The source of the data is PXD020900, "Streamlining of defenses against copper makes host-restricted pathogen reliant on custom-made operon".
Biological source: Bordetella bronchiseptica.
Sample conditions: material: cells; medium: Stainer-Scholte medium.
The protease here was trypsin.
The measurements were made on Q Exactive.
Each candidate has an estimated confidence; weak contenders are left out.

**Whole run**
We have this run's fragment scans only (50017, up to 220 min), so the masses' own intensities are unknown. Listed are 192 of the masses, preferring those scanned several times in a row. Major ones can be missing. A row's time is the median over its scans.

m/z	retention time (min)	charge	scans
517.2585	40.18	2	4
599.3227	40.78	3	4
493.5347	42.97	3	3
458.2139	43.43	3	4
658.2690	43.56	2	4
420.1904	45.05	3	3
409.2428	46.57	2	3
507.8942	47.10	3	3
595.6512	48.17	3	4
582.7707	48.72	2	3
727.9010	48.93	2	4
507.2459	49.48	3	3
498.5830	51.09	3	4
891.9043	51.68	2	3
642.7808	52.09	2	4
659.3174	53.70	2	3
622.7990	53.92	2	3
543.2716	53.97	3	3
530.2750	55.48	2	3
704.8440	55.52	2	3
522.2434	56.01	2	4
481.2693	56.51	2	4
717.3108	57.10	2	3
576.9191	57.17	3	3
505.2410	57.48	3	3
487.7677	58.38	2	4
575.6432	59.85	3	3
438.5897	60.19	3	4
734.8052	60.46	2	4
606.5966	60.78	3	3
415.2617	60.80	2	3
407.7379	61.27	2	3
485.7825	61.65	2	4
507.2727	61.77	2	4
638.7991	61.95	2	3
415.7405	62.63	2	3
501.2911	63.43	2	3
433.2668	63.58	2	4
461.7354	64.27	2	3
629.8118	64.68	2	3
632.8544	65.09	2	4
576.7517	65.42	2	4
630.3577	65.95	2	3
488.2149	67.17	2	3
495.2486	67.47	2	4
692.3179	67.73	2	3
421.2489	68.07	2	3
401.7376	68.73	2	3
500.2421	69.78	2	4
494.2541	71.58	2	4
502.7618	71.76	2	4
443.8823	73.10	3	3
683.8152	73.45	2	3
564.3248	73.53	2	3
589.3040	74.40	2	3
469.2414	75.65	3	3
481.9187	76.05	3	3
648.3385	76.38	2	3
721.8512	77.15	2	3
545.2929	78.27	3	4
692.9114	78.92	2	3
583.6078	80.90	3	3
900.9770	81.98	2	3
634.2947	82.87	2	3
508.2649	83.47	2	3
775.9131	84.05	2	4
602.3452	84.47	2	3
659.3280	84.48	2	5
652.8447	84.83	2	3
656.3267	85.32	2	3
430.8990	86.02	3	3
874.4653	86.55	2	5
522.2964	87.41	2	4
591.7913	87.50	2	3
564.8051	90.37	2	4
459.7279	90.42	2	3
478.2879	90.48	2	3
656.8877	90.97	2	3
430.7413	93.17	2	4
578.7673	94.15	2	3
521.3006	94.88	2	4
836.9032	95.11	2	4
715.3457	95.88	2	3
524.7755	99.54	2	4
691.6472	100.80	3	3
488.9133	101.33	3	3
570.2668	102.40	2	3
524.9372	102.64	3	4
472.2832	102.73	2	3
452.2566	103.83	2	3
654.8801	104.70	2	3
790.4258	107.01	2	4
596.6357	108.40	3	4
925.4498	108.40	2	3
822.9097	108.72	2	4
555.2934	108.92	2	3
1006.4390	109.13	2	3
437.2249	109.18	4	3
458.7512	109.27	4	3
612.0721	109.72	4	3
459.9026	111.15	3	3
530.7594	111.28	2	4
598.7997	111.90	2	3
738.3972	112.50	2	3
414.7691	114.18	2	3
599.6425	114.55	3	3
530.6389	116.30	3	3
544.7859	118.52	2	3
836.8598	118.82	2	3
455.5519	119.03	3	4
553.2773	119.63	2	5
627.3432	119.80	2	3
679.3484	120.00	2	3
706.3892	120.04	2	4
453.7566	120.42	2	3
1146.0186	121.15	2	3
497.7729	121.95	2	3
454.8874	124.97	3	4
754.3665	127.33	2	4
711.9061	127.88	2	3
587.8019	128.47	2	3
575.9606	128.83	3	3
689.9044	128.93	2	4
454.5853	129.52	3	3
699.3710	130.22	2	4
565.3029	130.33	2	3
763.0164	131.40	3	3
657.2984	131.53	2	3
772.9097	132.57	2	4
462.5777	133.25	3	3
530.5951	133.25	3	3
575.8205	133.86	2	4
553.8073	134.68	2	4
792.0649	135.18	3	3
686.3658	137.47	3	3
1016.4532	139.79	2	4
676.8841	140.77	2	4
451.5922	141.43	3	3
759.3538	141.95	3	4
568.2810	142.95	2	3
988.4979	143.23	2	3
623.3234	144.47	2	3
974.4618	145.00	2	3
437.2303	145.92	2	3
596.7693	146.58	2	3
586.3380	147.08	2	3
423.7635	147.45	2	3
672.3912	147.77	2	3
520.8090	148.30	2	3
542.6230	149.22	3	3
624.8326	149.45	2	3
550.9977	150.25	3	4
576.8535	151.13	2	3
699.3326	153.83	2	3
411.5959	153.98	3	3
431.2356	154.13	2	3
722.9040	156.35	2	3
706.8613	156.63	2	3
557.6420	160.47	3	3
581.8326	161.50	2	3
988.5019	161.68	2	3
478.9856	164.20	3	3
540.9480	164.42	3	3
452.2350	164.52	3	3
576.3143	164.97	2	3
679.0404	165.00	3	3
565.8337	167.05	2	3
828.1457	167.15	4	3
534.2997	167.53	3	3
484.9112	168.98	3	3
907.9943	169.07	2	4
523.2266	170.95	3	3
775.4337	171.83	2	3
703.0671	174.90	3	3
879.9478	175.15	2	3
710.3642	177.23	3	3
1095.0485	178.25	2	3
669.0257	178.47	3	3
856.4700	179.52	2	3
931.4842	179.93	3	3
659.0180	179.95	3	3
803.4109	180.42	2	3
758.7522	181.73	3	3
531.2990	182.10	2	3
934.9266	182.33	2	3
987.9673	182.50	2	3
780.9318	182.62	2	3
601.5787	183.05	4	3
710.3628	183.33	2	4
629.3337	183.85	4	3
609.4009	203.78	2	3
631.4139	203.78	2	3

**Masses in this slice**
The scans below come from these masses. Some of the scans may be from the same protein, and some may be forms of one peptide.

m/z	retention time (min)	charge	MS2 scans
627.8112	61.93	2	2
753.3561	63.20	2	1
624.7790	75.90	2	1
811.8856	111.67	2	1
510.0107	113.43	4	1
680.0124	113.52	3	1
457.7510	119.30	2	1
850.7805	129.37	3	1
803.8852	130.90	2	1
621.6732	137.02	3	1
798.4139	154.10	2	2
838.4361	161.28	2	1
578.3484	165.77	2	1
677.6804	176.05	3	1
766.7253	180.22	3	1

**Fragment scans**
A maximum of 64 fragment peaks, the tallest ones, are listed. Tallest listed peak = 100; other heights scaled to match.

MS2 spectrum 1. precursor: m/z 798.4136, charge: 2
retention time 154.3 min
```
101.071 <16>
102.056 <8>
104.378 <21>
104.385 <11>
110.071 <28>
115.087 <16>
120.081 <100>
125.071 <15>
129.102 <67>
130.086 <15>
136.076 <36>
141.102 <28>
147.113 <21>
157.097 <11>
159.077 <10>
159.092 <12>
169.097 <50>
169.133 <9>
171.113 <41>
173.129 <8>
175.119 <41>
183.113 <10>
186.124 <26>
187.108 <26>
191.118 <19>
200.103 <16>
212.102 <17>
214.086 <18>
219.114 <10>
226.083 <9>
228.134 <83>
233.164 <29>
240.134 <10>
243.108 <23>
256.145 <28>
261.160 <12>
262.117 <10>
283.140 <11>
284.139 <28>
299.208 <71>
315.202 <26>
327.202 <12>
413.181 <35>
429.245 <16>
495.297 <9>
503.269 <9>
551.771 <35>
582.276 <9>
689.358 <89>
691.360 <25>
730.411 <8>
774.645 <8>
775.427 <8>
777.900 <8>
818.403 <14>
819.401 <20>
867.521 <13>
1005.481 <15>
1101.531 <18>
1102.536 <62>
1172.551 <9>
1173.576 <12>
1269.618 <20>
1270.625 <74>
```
Best hit: IGGVPAPWEPGGTTTR - confident, 99%
Fragment matches:
102.056  imm(E)
159.092  imm(W)
171.113  b2
175.119  y1
212.102  PGG internal
228.134  b3
299.208  a4
327.202  b4
413.181  PWE internal
495.297  b6
689.358  y7
818.403  y8
1101.531  y10
1269.618  y12

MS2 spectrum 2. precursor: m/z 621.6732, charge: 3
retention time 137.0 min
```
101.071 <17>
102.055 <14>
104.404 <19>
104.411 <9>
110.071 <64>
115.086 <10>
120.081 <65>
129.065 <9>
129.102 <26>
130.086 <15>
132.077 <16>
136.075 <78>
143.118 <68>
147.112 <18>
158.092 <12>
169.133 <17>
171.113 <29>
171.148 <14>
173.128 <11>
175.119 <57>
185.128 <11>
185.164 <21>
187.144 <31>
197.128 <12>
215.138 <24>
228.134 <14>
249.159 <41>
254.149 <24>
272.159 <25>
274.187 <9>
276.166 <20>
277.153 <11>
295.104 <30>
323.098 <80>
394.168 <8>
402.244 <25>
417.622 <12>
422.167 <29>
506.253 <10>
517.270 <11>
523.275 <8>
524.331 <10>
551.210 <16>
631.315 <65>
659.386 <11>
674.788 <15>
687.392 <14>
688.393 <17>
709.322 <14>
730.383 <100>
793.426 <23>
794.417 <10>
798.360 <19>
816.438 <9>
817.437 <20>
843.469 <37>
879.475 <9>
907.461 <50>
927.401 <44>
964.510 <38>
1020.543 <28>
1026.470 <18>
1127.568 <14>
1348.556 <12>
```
Best hit: VVLHDTGANLLVNDQVR - confident, 99%
Fragment matches:
101.071  imm(Q)
110.071  imm(H)
158.092  y1-NH3
171.148  a2
175.119  y1
274.187  y2
402.244  y3
517.270  y4
631.315  y5
730.383  y6
793.426  b8
843.469  y7
907.461  b9
1020.543  b10

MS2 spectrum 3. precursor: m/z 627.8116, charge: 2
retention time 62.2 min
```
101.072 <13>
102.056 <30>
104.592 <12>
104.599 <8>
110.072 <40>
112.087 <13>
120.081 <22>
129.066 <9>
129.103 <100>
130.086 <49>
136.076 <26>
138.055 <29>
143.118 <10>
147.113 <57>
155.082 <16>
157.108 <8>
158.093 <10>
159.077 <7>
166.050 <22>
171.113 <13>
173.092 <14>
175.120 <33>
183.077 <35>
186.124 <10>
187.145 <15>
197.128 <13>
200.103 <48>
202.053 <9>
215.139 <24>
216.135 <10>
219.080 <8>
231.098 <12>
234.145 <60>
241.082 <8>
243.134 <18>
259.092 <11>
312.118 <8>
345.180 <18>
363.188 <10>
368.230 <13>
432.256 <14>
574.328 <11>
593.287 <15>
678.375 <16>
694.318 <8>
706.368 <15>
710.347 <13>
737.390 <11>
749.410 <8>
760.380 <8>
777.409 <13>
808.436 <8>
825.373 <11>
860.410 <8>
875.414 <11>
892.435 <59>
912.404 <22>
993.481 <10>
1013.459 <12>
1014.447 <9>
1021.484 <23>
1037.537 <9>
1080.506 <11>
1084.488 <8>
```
Best hit: RYIC(cam)IADESK - confident, 99%
Fragment matches:
102.056  imm(E)
112.087  imm(R-NH3)
129.103  y1-H2O
130.086  y1-NH3
136.076  imm(Y)
147.113  y1
216.135  y2-H2O
234.145  y2
345.180  y3-H2O
363.188  y3
593.287  b4
678.375  a5
706.368  b5
749.410  a6
760.380  b6-NH3
777.409  b6
875.414  b7-NH3
892.435  b7
993.481  a8
1021.484  b8
1080.506  y9-H2O

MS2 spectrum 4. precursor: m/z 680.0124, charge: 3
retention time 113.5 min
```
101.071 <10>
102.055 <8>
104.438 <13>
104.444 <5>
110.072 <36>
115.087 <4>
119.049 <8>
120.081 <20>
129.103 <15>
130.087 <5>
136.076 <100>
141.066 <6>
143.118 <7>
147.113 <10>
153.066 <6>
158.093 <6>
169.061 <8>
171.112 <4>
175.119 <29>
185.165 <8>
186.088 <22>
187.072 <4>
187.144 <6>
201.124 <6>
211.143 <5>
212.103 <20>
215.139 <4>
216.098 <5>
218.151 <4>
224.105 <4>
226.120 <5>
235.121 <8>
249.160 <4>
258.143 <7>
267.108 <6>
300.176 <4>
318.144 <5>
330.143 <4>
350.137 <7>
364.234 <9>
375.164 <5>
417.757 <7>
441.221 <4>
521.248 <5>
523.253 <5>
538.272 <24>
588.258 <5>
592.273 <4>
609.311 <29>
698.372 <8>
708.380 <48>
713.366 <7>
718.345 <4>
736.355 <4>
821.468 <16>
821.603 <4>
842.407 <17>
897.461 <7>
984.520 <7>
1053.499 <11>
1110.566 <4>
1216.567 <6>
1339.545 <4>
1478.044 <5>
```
Best hit: LLHEGYEPNYIVAPHER picked at isotope +1 - confident, 99%
Fragment matches:
102.055  imm(E)
110.072  imm(H)
136.076  imm(Y)
143.118  VA-CO internal
158.093  y1-NH3
169.061  EG-H2O internal
171.112  VA internal
175.119  y1
187.072  EG internal
212.103  PN internal
235.121  PH internal
267.108  HE internal
350.137  EGY internal
364.234  b3
375.164  PNY internal
441.221  y3
521.248  y4-NH3
538.272  y4
609.311  y5
708.380  y6
713.366  b6
821.468  y7
842.407  b7
984.520  y8
1053.499  b9
1216.567  b10

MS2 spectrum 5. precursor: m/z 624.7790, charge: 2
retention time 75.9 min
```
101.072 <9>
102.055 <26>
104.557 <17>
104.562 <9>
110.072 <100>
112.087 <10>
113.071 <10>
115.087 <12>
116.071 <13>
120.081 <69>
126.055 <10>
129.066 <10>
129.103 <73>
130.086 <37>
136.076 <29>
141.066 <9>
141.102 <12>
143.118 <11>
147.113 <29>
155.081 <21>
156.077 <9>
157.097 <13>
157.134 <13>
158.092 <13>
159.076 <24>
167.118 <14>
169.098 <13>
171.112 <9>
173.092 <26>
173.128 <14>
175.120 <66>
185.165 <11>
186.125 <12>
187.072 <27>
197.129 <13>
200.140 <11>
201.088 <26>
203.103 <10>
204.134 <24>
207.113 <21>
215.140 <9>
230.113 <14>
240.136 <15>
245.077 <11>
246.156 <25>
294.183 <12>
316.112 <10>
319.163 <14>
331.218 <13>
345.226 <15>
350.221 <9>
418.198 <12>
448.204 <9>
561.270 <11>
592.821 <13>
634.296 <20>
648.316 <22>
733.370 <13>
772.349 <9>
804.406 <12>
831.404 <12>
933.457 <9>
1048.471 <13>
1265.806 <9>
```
Best hit: AEDEAVIC(cam)DAR - confident, 99%
Fragment matches:
102.055  imm(E)
112.087  imm(R-NH3)
158.092  y1-NH3
173.092  a2
175.120  y1
201.088  b2
246.156  y2
316.112  b3
634.296  y5
733.370  y6
804.406  y7
933.457  y8
1048.471  y9

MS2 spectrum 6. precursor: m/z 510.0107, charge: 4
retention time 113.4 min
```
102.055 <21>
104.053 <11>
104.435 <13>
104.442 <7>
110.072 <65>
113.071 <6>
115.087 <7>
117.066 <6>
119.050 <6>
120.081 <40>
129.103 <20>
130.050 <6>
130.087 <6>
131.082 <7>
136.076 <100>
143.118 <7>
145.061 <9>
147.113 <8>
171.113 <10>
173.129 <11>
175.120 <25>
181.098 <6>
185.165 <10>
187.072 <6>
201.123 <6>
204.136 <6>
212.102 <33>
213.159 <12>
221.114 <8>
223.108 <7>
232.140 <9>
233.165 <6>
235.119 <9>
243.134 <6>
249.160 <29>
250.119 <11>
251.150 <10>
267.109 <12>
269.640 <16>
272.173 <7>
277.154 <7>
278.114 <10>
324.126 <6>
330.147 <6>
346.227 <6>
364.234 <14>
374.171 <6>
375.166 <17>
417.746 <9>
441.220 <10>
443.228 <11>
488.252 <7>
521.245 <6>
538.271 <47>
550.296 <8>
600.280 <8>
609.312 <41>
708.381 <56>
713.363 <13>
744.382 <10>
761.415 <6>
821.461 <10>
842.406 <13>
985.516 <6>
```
Best hit: LLHEGYEPNYIVAPHER - confident, 99%
Fragment matches:
102.055  imm(E)
110.072  imm(H)
136.076  imm(Y)
143.118  VA-CO internal
171.113  VA internal
175.120  y1
185.165  IV-CO internal
187.072  EG internal
212.102  PN internal
213.159  IV internal
221.114  y3++
235.119  PH internal
249.160  YI-CO internal
250.119  NY-CO internal
251.150  LH internal
267.109  HE internal
269.640  y4++
277.154  YI internal
278.114  NY internal
346.227  b3-H2O
364.234  b3
375.166  PNY internal
441.220  y3
488.252  PNYI internal
521.245  y4-NH3
538.271  y4
550.296  b5
600.280  b10-NH3++
609.312  y5
708.381  y6
713.363  b6
821.461  y7
842.406  b7

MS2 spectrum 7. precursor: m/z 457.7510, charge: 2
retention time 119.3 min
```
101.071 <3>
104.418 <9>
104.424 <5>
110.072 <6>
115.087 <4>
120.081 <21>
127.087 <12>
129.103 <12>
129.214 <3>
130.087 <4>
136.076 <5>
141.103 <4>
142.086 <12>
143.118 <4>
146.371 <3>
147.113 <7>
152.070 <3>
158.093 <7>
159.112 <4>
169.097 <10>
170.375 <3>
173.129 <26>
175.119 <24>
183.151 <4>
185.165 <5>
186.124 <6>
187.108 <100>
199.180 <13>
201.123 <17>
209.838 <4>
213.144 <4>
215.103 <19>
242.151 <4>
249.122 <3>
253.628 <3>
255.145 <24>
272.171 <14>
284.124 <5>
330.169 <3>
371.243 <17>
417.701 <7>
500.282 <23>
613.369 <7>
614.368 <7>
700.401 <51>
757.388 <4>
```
Best hit: DVSLEVPR - confident, 99%
Fragment matches:
158.093  y1-NH3
173.129  SL-CO internal
175.119  y1
187.108  a2
201.123  SL internal
215.103  b2
255.145  y2-NH3
272.171  y2
284.124  b3-H2O
330.169  SLE internal
371.243  y3
500.282  y4
613.369  y5
700.401  y6

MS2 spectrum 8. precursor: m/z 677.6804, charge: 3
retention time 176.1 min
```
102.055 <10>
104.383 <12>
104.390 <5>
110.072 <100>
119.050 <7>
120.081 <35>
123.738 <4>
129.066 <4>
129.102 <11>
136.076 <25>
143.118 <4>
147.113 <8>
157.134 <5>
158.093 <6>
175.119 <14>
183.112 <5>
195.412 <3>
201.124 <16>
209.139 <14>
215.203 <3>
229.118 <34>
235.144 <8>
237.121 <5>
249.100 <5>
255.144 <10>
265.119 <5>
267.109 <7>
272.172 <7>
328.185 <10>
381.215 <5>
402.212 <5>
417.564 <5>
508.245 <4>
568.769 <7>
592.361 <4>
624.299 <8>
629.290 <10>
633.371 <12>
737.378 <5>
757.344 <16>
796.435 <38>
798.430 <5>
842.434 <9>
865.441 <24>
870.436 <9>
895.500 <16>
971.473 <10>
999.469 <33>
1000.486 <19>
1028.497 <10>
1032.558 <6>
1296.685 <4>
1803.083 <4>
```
Best hit: REEVDAGLEHVYTLFPR - confident, 99%
Fragment matches:
102.055  imm(E)
110.072  imm(H)
120.081  imm(F)
129.066  AG internal
136.076  imm(Y)
158.093  y1-NH3
175.119  y1
237.121  YT-CO internal
249.100  EH-H2O internal
255.144  y2-NH3
265.119  YT internal
267.109  EH internal
272.172  y2
402.212  y3-NH3
568.769  b10++
629.290  b5
633.371  y5
757.344  b7
796.435  y6
842.434  a8
870.436  b8
895.500  y7
971.473  a9
999.469  b9
1032.558  y8
Likely co-fragmented peptide: IDVYGALNEYAK, 2+, precursor 678.34. Ions: y1 147.113, b2 229.118, b3 328.185, y3 381.215, y5 624.299, y6 737.378, y8 865.441, y9 1028.497

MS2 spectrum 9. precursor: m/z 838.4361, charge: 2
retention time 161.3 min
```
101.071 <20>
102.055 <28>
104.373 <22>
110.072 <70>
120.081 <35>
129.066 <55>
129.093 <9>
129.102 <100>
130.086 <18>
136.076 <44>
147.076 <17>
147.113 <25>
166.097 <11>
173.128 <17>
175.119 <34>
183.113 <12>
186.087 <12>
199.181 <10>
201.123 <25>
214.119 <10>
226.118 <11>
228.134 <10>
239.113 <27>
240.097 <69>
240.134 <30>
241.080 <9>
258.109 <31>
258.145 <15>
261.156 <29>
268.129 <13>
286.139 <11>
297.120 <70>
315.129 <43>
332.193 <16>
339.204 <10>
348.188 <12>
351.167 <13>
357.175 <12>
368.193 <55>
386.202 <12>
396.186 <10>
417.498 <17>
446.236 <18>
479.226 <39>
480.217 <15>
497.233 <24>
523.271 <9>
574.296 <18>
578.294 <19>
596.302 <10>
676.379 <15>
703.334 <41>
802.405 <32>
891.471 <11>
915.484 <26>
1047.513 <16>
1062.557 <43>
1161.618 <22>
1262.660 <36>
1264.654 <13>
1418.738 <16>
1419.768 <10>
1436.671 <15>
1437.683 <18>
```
Best hit: EQGVTVFLVEQNANK - confident, 99%
Fragment matches:
101.071  imm(Q)
102.055  a1
120.081  imm(F)
129.102  y1-H2O
130.086  y1-NH3
147.113  y1
173.128  VT-CO internal
183.113  VT-H2O internal
186.087  QG internal
201.123  VT internal
240.097  b2-H2O
240.134  GVT-H2O internal
241.080  b2-NH3
258.109  b2
258.145  GVT internal
261.156  y2
297.120  b3-H2O
315.129  b3
332.193  y3
357.175  VEQ internal
386.202  QGVT internal
396.186  b4-H2O
446.236  y4
497.233  b5-H2O
523.271  y9-NH3++
574.296  y5
596.302  b6-H2O
703.334  y6
802.405  y7
915.484  y8
1062.557  y9
1161.618  y10

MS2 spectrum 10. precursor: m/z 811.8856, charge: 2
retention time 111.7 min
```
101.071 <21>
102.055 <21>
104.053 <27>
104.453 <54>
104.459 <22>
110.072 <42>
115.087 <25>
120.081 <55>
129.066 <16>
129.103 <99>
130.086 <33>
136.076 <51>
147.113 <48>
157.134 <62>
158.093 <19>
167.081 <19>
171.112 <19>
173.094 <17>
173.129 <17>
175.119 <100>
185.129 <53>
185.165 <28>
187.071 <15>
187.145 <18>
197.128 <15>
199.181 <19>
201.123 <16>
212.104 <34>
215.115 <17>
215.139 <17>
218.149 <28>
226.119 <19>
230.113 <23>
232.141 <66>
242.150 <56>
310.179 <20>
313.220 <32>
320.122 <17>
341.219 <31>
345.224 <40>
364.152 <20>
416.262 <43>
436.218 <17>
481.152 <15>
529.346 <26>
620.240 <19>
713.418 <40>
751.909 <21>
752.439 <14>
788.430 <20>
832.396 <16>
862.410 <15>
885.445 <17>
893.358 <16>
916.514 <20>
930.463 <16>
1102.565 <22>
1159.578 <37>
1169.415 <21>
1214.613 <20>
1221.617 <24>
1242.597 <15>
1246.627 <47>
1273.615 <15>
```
Best hit: AGTM(ox)SGGEQQMLAIGR - confident, 99%
Fragment matches:
101.071  a2
102.055  imm(E)
104.053  imm(M)
129.066  b2
158.093  y1-NH3
175.119  y1
212.104  b3-H2O
215.115  y2-NH3
230.113  b3
232.141  y2
242.150  AIG internal
345.224  y3
416.262  y4
529.346  y5
916.514  y8
1102.565  y10
1159.578  y11
1246.627  y12

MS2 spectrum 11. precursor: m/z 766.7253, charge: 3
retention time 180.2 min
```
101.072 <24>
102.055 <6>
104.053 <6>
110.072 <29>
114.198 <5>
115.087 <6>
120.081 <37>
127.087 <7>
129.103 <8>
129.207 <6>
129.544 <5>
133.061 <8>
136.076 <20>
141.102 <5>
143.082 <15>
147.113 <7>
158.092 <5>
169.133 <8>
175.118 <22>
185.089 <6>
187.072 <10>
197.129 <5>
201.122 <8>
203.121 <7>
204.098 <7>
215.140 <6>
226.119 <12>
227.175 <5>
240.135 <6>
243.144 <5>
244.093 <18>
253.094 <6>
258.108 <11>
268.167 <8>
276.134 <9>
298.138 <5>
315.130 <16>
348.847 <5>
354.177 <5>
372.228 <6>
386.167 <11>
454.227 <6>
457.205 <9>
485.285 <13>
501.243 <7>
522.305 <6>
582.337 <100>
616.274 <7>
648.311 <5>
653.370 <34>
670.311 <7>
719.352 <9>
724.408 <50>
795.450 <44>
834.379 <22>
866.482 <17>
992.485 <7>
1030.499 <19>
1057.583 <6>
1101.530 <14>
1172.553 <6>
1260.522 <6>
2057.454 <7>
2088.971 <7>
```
Best hit: no peptide assigned

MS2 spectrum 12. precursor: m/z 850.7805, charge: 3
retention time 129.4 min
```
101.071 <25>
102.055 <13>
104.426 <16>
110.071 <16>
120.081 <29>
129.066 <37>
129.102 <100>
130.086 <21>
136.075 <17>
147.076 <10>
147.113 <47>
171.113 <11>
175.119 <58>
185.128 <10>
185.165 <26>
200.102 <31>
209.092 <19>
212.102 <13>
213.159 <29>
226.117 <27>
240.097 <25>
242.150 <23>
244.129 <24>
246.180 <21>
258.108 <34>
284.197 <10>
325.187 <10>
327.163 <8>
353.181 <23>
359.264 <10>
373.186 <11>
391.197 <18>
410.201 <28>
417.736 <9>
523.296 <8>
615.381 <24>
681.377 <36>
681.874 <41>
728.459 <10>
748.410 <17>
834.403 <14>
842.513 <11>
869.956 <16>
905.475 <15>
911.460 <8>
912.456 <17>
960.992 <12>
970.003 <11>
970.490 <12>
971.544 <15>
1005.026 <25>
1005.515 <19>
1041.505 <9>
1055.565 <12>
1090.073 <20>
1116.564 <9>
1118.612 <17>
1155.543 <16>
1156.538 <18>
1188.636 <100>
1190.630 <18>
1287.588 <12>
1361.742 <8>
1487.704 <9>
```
Best hit: EQLGLAQAGADNGLRPPPQVQPHR picked at isotope +1 - fairly confident, 85% or none of these - doubtful, 15%
Fragment matches:
101.071  imm(Q)
102.055  a1
110.071  imm(H)
175.119  y1
200.102  AGA internal
240.097  b2-H2O
242.150  GLA internal
258.108  b2
284.197  LGL internal
325.187  PQV internal
353.181  b3-H2O
410.201  b4-H2O
748.410  y13++
869.956  y16++
905.475  y17++
960.992  y18-NH3++
1005.026  y19++
1055.565  y9
1090.073  y21++

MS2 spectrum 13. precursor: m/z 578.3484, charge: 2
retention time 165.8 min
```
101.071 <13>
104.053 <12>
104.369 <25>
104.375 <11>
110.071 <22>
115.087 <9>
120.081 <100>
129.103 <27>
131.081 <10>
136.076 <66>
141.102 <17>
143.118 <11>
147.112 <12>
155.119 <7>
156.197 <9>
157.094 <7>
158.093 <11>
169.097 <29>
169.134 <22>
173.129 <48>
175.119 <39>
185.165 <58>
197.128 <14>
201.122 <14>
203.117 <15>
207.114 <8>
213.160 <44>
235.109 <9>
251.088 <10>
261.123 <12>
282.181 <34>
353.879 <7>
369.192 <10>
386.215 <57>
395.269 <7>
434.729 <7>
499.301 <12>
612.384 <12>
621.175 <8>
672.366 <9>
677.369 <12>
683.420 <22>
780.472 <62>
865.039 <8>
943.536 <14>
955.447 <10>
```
Best hit: IVYPALIPGGR - confident, 99%
Fragment matches:
136.076  imm(Y)
141.102  PA-CO internal
158.093  y1-NH3
169.097  PA internal
175.119  y1
185.165  a2
213.160  b2
261.123  YP internal
282.181  PAL internal
369.192  y4-NH3
386.215  y4
499.301  y5
612.384  y6
683.420  y7
780.472  y8
943.536  y9

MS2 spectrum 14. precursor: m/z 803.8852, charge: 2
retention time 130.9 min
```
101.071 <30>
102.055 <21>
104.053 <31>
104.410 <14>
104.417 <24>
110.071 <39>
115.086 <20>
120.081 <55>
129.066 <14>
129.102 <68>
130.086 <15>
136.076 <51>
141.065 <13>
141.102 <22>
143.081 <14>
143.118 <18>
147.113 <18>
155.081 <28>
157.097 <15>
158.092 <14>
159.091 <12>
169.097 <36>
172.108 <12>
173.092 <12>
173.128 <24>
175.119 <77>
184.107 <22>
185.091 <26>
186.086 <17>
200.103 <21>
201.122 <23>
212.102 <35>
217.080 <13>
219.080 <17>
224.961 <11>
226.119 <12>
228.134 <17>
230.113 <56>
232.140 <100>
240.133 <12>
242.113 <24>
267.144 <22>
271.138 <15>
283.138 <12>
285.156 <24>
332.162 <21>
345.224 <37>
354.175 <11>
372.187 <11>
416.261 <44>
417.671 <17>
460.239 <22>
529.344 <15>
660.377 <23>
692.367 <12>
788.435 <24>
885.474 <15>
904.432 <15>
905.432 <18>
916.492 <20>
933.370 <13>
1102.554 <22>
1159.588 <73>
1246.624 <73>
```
Relative to scan 10, the neutral mass is about 16.00 Da lighter. Shared peaks include that scan's y1, y2, y3, y4, y5, y10, y11 and y12.
Best hit: AGTMSGGEQQMLAIGR - confident, 99%
Fragment matches:
101.071  a2
102.055  imm(E)
104.053  imm(M)
129.066  b2
158.092  y1-NH3
175.119  y1
212.102  b3-H2O
219.080  MS internal
230.113  b3
232.140  y2
345.224  y3
416.261  y4
529.344  y5
660.377  y6
788.435  y7
916.492  y8
1102.554  y10
1159.588  y11
1246.624  y12

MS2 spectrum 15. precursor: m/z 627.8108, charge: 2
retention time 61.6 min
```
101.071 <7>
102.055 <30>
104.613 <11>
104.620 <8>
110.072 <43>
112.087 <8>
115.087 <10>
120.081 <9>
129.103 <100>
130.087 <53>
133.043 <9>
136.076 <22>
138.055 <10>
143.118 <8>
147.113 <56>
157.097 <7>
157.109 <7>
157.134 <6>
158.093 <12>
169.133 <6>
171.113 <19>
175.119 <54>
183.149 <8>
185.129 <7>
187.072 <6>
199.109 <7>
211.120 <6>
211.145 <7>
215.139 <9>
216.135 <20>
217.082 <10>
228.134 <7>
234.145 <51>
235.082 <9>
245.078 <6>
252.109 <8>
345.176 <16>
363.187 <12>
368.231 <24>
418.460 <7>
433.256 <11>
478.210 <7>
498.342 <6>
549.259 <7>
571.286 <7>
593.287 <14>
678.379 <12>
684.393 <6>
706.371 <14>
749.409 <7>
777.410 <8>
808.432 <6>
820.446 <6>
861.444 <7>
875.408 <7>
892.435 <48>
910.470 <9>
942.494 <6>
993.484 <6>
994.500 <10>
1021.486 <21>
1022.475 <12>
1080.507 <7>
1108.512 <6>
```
The same precursor as scan 3. Recurring here: that scan's b4, b5, b6, b7, b8, y1, y2 and y3.
Best hit: RYIC(cam)IADESK - confident, 99%
Fragment matches:
102.055  imm(E)
112.087  imm(R-NH3)
129.103  y1-H2O
130.087  y1-NH3
133.043  imm(C(cam))
136.076  imm(Y)
147.113  y1
216.135  y2-H2O
234.145  y2
345.176  y3-H2O
363.187  y3
433.256  b3
478.210  y4
549.259  y5
593.287  b4
678.379  a5
706.371  b5
749.409  a6
777.410  b6
875.408  b7-NH3
892.435  b7
993.484  a8
1021.486  b8
1080.507  y9-H2O
1108.512  b9

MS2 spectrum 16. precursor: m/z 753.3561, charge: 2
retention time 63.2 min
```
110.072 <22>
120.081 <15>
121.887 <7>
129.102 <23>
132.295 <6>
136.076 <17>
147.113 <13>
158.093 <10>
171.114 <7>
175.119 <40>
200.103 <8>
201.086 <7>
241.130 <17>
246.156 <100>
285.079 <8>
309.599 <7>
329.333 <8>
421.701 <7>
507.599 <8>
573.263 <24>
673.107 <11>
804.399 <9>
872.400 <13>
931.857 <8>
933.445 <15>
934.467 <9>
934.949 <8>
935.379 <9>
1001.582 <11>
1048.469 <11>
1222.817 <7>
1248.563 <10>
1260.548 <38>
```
Against scan 5, the neutral mass is about 257.15 Da heavier. Recurring here: scan 5's y1, y2, y7, y8 and y9. Moved by the same mass: that scan's b3 to 573.263 (b5 here).
Best hit: TRAEDEAVIC(cam)DAR - confident, 99%
Fragment matches:
158.093  y1-NH3
171.114  AV internal
175.119  y1
201.086  AE internal
241.130  b2-NH3
246.156  y2
573.263  b5
804.399  y7
872.400  b8
933.445  y8
1048.469  y9
1248.563  y11
1260.548  b11

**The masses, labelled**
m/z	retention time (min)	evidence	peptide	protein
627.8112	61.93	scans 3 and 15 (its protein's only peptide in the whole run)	RYIC(cam)IADESK	rpiA (rests on one peptide)
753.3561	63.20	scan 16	TRAEDEAVIC(cam)DAR	Wzt C-terminal domain protein (A0ABR4RG20)
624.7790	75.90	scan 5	AEDEAVIC(cam)DAR	Wzt C-terminal domain protein (A0ABR4RG20)
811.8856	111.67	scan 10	AGTM(ox)SGGEQQMLAIGR	ABC transporter, ATP-binding protein (A0ABR4RJ65)
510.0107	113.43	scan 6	LLHEGYEPNYIVAPHER	Heptosyltransferase domain protein (A0ABR4RLQ1)
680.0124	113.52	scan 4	LLHEGYEPNYIVAPHER picked at isotope +1	Heptosyltransferase domain protein (A0ABR4RLQ1)
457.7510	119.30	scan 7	DVSLEVPR	Wzt C-terminal domain protein (A0ABR4RG20)
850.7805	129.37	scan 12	EQLGLAQAGADNGLRPPPQVQPHR picked at isotope +1	Heptosyltransferase domain protein (A0ABR4RLQ1)
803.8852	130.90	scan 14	AGTMSGGEQQMLAIGR	ABC transporter, ATP-binding protein (A0ABR4RJ65)
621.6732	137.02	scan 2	VVLHDTGANLLVNDQVR	ABC transporter, ATP-binding protein (A0ABR4RJ65)
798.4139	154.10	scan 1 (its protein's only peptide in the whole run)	IGGVPAPWEPGGTTTR	Phage repressor protein (A0A0H3LUP3) (rests on one peptide)
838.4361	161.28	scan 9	EQGVTVFLVEQNANK	ABC transporter, ATP-binding protein (A0ABR4RJ65)
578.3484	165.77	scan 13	IVYPALIPGGR	Heptosyltransferase domain protein (A0ABR4RLQ1)
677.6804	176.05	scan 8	REEVDAGLEHVYTLFPR	ABC transporter, ATP-binding protein (A0ABR4RJ65)
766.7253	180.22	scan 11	no label	-

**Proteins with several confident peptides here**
- Scans 2, 8, 9, 10 and 14: 4 peptides of ABC transporter, ATP-binding protein (L490_2720, A0ABR4RJ65). These scans cover residues 106-122, 131-146, 181-195 and 211-227 of its 233 residues.
- Scans 4, 6, 12 and 13: 3 peptides of Heptosyltransferase domain protein (L490_3711, A0ABR4RLQ1). These scans cover residues 136-159, 190-206 and 278-288 of its 326 residues.
- Scans 5, 7 and 16: 3 peptides of Wzt C-terminal domain protein (L490_4989, A0ABR4RG20). These scans cover residues 49-56 and 344-356 of its 389 residues.